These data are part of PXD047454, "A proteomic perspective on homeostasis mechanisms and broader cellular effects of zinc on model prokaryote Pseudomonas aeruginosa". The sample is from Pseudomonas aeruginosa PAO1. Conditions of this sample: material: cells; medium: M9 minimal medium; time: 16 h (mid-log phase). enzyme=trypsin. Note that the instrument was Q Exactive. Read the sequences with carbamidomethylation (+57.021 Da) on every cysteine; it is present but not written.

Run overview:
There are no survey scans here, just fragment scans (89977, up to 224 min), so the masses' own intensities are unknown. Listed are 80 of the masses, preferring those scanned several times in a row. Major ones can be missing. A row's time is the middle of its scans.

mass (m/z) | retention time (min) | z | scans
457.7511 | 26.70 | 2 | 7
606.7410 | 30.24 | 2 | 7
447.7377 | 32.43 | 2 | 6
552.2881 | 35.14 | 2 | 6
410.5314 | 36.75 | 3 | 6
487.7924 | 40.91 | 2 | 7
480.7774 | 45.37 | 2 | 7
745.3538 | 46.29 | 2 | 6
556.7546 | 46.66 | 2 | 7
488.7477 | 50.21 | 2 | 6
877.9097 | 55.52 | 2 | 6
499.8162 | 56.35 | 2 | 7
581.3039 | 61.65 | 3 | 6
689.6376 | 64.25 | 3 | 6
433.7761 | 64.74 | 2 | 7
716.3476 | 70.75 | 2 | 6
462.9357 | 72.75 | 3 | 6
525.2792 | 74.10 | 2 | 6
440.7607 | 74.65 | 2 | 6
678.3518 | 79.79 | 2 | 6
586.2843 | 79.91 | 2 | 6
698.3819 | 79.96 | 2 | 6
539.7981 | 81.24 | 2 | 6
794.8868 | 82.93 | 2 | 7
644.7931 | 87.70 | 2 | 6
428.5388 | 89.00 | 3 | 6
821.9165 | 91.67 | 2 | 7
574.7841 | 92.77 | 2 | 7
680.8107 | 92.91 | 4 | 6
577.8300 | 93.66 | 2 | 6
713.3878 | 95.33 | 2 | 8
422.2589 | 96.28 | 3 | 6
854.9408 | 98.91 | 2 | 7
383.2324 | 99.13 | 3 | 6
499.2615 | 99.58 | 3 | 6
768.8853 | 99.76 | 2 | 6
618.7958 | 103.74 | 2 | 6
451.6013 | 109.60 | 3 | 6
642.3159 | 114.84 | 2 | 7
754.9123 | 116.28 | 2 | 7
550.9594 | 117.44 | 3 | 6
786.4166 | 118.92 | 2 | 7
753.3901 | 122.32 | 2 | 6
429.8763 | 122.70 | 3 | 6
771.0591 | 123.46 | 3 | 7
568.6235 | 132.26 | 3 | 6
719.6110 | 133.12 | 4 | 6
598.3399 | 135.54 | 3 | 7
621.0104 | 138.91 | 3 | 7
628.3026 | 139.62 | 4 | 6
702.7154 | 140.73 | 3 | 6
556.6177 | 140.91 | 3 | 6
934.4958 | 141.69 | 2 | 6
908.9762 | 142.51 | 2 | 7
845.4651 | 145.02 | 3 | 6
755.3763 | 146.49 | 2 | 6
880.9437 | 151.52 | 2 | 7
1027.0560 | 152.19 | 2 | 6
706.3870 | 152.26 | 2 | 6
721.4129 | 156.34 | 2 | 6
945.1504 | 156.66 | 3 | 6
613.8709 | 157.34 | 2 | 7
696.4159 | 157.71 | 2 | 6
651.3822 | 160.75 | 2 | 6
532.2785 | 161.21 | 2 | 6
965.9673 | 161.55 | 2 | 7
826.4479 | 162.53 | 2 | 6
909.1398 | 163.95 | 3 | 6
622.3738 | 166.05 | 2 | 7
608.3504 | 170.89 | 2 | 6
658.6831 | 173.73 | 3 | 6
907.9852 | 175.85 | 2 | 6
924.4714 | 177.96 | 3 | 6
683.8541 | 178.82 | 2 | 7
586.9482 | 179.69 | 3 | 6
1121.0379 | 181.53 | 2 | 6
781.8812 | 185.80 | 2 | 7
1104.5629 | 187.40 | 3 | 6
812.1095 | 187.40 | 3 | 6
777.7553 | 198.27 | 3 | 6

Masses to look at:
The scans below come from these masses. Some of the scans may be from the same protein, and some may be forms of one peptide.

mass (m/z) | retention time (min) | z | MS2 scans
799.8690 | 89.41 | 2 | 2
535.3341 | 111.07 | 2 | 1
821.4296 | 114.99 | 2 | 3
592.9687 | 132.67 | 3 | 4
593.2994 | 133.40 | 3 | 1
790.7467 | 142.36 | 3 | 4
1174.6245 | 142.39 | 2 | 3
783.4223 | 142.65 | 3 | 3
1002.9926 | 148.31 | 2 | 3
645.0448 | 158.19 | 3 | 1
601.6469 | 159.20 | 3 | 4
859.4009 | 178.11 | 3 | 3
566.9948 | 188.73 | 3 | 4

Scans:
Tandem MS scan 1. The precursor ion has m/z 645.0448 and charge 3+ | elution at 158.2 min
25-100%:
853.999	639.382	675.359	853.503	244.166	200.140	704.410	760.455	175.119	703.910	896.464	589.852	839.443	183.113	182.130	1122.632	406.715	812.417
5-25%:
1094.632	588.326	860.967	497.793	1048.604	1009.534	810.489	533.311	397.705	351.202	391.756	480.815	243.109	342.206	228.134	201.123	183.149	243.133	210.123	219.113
Fragment annotation: 175.119 [y1], 391.756 [y7++], 497.793 [y9++], 533.311 [y10++], 589.852 [y11++], 639.382 [y12++], 703.910 [y13++], 760.455 [y14++], 853.503 [y16++], 228.134 [b2], 1048.604 [y10-NH3], 210.123 [b2-H2O], 200.140 [a2], 243.133 [internal LE], 704.410 [y13++ isotope], 853.999 [y16++ isotope]
Call: QVSVLEVIAPDRPGLLAR [99%]
From: Bifunctional uridylyltransferase/uridylyl-removing enzyme (glnD, Q9Z9H0)

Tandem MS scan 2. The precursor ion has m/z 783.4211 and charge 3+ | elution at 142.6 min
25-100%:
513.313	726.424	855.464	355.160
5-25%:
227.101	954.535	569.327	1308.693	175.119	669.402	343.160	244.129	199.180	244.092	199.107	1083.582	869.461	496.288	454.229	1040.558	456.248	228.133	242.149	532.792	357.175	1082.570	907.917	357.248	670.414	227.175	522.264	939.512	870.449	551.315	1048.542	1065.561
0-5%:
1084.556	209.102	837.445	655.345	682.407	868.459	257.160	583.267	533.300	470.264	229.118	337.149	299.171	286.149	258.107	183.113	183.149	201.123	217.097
Fragment annotation: 175.119 [y1], 513.313 [y4], 257.160 [y4++], 669.402 [y6], 726.424 [y7], 855.464 [y8], 954.535 [y9], 1308.693 [y12], 227.175 [b2], 470.264 [b4], 569.327 [b5], 682.407 [b6], 939.512 [b9], 1040.558 [b10], 286.149 [y2-NH3], 496.288 [y4-NH3], 1065.561 [y10-NH3], 532.792 [y10-H2O++], 551.315 [b5-H2O], 199.180 [a2], 199.107 [internal TP], 201.123 [internal ID-CO], 227.101 [internal PE], 228.133 [internal QV], 229.118 [internal ID], 242.149 [internal IQ], 244.092 [internal DQ], 258.107 [internal EQ], 337.149 [internal PEQ-H2O], 343.160 [internal DQV], 355.160 [internal PEQ], 357.175 [internal IDQ], 454.229 [internal PEQV], 583.267 [internal PEQVE]
Call: LIDQVLGEATPEQVEGGVPIQR [99%]
From: PIN domain-containing protein (PA3919, Q9HX94)

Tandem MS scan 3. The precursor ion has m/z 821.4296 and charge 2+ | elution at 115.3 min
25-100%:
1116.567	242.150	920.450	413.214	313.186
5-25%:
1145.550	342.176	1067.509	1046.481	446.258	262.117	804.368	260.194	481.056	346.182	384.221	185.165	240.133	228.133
Fragment annotation: 346.182 [y3], 1046.481 [y9], 1145.550 [y10], 242.150 [b2], 313.186 [b3], 384.221 [b4]
Call: LQAALVEQLSQDNGR [90%]
From: Bifunctional uridylyltransferase/uridylyl-removing enzyme (glnD, Q9Z9H0)

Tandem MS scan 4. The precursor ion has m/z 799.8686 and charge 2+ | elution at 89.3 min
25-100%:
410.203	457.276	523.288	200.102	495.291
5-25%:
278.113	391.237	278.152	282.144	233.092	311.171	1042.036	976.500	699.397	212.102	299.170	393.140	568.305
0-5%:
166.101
Fragment annotation: 457.276 [y4], 699.397 [y6], 976.500 [y8], 278.113 [b2], 393.140 [b3], 568.305 [y5-H2O], 311.171 [internal PNV]
Call: YNDTEYNLEPNVK [90%]
From: Bifunctional uridylyltransferase/uridylyl-removing enzyme (glnD, Q9Z9H0)

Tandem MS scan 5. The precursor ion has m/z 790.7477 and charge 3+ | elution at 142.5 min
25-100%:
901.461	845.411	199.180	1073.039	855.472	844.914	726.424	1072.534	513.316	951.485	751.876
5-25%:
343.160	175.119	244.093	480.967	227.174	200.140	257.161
Fragment annotation: 175.119 [y1], 513.316 [y4], 257.161 [y4++], 726.424 [y7], 855.472 [y8], 751.876 [y14++], 844.914 [y16++], 901.461 [y17++], 1072.534 [y20++], 227.174 [b2], 199.180 [a2], 244.093 [internal DQ], 343.160 [internal DQV], 845.411 [y16++ isotope], 1073.039 [y20++ isotope]
Call: LIDQVLGEATPEQVEGGVPIQR with a sodium ion in place of a proton (+21.982 Da) (unlocalised) [40%]
From: PIN domain-containing protein (PA3919, Q9HX94), if the peptide is right

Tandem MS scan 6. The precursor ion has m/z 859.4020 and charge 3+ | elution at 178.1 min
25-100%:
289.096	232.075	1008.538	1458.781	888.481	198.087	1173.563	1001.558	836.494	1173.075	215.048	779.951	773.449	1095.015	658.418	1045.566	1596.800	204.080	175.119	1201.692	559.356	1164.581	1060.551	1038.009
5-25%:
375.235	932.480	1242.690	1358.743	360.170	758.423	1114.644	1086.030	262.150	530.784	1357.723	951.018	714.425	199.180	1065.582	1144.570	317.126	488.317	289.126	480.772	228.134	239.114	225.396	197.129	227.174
Fragment annotation: 175.119 [y1], 262.150 [y2], 375.235 [y3], 488.317 [y4], 559.356 [y5], 658.418 [y6], 773.449 [y7], 888.481 [y8], 1001.558 [y9], 1114.644 [y10], 1242.690 [y11], 1357.723 [y12], 1458.781 [y13], 1095.015 [y19++], 1144.570 [y20++], 1173.075 [y21++], 232.075 [b2], 289.096 [b3], 1086.030 [y19-H2O++], 204.080 [a2], 199.180 [internal LI-CO], 227.174 [internal LI], 239.114 [internal HT], 317.126 [internal CGV]
Call: ACGVDAEDYHTDQLIDDVALLSR [99%]
From: PIN domain-containing protein (PA3919, Q9HX94)

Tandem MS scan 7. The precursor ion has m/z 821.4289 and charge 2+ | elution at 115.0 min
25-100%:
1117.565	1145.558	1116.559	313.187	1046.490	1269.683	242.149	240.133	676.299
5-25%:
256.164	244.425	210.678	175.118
The same precursor as scan 3 and at about the same time. The peaks in common include scan 3's b2, b3, y9 and y10.
Fragment annotation: 175.118 [y1], 676.299 [y6], 1046.490 [y9], 1145.558 [y10], 242.149 [b2], 313.187 [b3], 256.164 [internal AAL]
Call: LQAALVEQLSQDNGR [90%]
From: Bifunctional uridylyltransferase/uridylyl-removing enzyme (glnD, Q9Z9H0)

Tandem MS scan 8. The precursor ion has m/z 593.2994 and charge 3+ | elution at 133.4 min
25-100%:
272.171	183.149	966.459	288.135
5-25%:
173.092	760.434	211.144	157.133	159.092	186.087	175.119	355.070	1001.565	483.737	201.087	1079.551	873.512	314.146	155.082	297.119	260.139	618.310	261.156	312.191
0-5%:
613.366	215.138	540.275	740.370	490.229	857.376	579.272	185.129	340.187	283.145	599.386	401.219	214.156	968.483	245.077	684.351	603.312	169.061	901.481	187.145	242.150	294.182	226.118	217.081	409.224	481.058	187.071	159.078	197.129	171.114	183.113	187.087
Fragment annotation: 261.156 [y2], 490.229 [y4], 603.312 [y5], 740.370 [y6], 966.459 [y8], 483.737 [y8++], 1079.551 [y9], 540.275 [y9++], 201.087 [b2], 173.092 [a2], 294.182 [internal PIT-H2O], 312.191 [internal PIT], 340.187 [internal EPI], 401.219 [internal ITW], 159.092 [immonium W]
Call: AEPITWLPEHLNDNK with an M+1 precursor [90%]
From: PIN domain-containing protein (PA3919, Q9HX94)

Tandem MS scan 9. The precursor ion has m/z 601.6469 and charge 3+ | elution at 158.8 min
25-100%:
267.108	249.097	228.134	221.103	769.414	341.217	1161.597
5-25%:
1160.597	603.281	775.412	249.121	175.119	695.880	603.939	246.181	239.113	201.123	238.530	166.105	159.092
Fragment annotation: 175.119 [y1], 1160.597 [y10], 228.134 [b2], 341.217 [b3], 1161.597 [y10 isotope]
Call: NIISSGATTASTYLTFR [75%]
From: Uncharacterized protein (PA5212, Q9HTX8), if the peptide is right

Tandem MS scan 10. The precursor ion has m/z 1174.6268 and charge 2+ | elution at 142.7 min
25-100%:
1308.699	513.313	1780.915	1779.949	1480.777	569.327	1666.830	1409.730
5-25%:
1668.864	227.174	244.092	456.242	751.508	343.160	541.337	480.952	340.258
The same neutral mass as scan 2, at another charge and at about the same time. Shared peaks include that scan's b2, b5, y4 and y12.
Fragment annotation: 513.313 [y4], 1308.699 [y12], 1409.730 [y13], 1480.777 [y14], 1666.830 [y16], 227.174 [b2], 569.327 [b5], 541.337 [a5], 244.092 [internal DQ], 343.160 [internal DQV], 456.242 [internal IDQV]
Call: LIDQVLGEATPEQVEGGVPIQR [90%]
From: PIN domain-containing protein (PA3919, Q9HX94)

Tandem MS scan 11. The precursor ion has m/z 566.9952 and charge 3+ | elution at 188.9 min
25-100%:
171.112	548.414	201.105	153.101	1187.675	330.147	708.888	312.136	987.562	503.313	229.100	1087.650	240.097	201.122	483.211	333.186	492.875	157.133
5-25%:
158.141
Fragment annotation: 503.313 [y4], 987.562 [y8], 1187.675 [y10], 171.112 [b2], 153.101 [b2-H2O], 312.136 [internal PMT-H2O], 330.147 [internal PMT]
Call: VAIPMTVLEELDKLK [90%]
From: PIN domain-containing protein (PA3919, Q9HX94)

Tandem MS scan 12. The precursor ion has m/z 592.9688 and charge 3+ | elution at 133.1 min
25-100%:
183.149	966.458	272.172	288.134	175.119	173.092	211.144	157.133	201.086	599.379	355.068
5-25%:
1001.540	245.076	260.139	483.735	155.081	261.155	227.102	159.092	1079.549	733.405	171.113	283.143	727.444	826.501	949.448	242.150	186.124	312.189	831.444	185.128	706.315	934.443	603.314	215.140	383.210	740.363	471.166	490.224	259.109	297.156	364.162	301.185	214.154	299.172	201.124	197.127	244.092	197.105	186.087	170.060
Fragment annotation: 261.155 [y2], 490.224 [y4], 603.314 [y5], 740.363 [y6], 966.458 [y8], 483.735 [y8++], 1079.549 [y9], 201.086 [b2], 949.448 [y8-NH3], 173.092 [a2], 312.189 [internal PIT], 364.162 [internal PEH], 706.315 [internal PEHLND], 159.092 [immonium W]
Call: AEPITWLPEHLNDNK [99%]
From: PIN domain-containing protein (PA3919, Q9HX94)

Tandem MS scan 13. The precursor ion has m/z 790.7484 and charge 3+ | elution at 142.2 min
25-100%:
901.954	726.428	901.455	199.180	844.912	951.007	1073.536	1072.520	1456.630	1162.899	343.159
Fragment annotation: 726.428 [y7], 844.912 [y16++], 901.455 [y17++], 951.007 [y18++], 1072.520 [y20++], 199.180 [a2], 343.159 [internal DQV]
Call: LIDQVLGEATPEQVEGGVPIQR with a sodium ion in place of a proton (+21.982 Da); the site is not settled [25%]
From: PIN domain-containing protein (PA3919, Q9HX94), if the peptide is right

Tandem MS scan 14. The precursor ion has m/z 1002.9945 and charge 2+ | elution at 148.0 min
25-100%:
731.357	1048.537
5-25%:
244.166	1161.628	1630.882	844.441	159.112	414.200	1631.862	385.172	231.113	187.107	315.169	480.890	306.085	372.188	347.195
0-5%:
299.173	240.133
Fragment annotation: 347.195 [y3], 731.357 [y7], 844.441 [y8], 1048.537 [y10], 1161.628 [y11], 187.107 [b2], 315.169 [b3], 372.188 [b4], 159.112 [a2], 299.173 [internal QGL], 385.172 [internal PGTE], 414.200 [internal QGLD]
Call: SVQGLDEDIGFLPGTEAEK [90%]
From: PIN domain-containing protein (PA3919, Q9HX94)

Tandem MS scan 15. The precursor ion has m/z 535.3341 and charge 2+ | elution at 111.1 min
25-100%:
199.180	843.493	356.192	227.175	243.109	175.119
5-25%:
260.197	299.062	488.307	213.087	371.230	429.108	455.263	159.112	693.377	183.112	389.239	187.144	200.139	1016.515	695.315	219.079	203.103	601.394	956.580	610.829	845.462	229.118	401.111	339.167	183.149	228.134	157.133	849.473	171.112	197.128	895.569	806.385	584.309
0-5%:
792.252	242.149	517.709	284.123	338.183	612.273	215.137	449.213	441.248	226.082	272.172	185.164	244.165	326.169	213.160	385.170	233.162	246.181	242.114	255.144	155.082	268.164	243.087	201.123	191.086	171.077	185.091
Fragment annotation: 260.197 [y2], 389.239 [y3], 488.307 [y4], 601.394 [y5], 843.493 [y7], 956.580 [y8], 227.175 [b2], 371.230 [y3-H2O], 199.180 [a2], 356.192 [internal INQ], 455.263 [internal NQLV]
Call: IINQLVELK [99%]
From: PIN domain-containing protein (PA3919, Q9HX94)

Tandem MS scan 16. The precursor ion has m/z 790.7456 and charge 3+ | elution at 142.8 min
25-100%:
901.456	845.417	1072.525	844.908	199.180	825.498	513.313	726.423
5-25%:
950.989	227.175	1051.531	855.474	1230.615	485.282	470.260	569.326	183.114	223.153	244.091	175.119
Fragment annotation: 175.119 [y1], 513.313 [y4], 726.423 [y7], 855.474 [y8], 844.908 [y16++], 901.456 [y17++], 950.989 [y18++], 1072.525 [y20++], 227.175 [b2], 470.260 [b4], 569.326 [b5], 199.180 [a2], 244.091 [internal DQ]
Call: LIDQVLGEATPEQVEGGVPIQR with a sodium ion in place of a proton (+21.982 Da); the site is not settled [40%]
From: PIN domain-containing protein (PA3919, Q9HX94), if the peptide is right

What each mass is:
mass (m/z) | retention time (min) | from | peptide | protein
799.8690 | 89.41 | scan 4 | YNDTEYNLEPNVK | glnD
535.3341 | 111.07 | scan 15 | IINQLVELK | PIN domain-containing protein (Q9HX94)
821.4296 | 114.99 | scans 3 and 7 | LQAALVEQLSQDNGR | glnD
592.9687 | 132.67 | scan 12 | AEPITWLPEHLNDNK | PIN domain-containing protein (Q9HX94)
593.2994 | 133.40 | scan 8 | AEPITWLPEHLNDNK with an M+1 precursor | PIN domain-containing protein (Q9HX94)
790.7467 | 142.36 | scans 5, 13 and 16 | LIDQVLGEATPEQVEGGVPIQR with a sodium ion in place of a proton (+21.982 Da); the site is not settled (only a guess) | PIN domain-containing protein (Q9HX94), if the peptide is right
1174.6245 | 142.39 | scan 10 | LIDQVLGEATPEQVEGGVPIQR | PIN domain-containing protein (Q9HX94)
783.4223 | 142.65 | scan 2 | LIDQVLGEATPEQVEGGVPIQR | PIN domain-containing protein (Q9HX94)
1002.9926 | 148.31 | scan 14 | SVQGLDEDIGFLPGTEAEK | PIN domain-containing protein (Q9HX94)
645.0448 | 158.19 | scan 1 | QVSVLEVIAPDRPGLLAR | glnD
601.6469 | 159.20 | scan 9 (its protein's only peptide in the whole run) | NIISSGATTASTYLTFR (uncertain) | Uncharacterized protein (Q9HTX8), if the peptide is right (rests on one peptide)
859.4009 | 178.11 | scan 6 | ACGVDAEDYHTDQLIDDVALLSR | PIN domain-containing protein (Q9HX94)
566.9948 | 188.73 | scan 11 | VAIPMTVLEELDKLK | PIN domain-containing protein (Q9HX94)

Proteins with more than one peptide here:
- Scans 1, 3, 4 and 7: 3 peptides of Bifunctional uridylyltransferase/uridylyl-removing enzyme (glnD, Q9Z9H0). These scans cover residues 200-212, 813-830 and 877-891 of its 900 residues.
- Scans 2, 6, 8, 10, 11, 12, 14 and 15: 6 peptides of PIN domain-containing protein (PA3919, Q9HX94). These scans cover residues 37-51, 67-88, 105-128, 151-173 and 311-329 of its 463 residues. Scans 5, 13 and 16 may belong here too.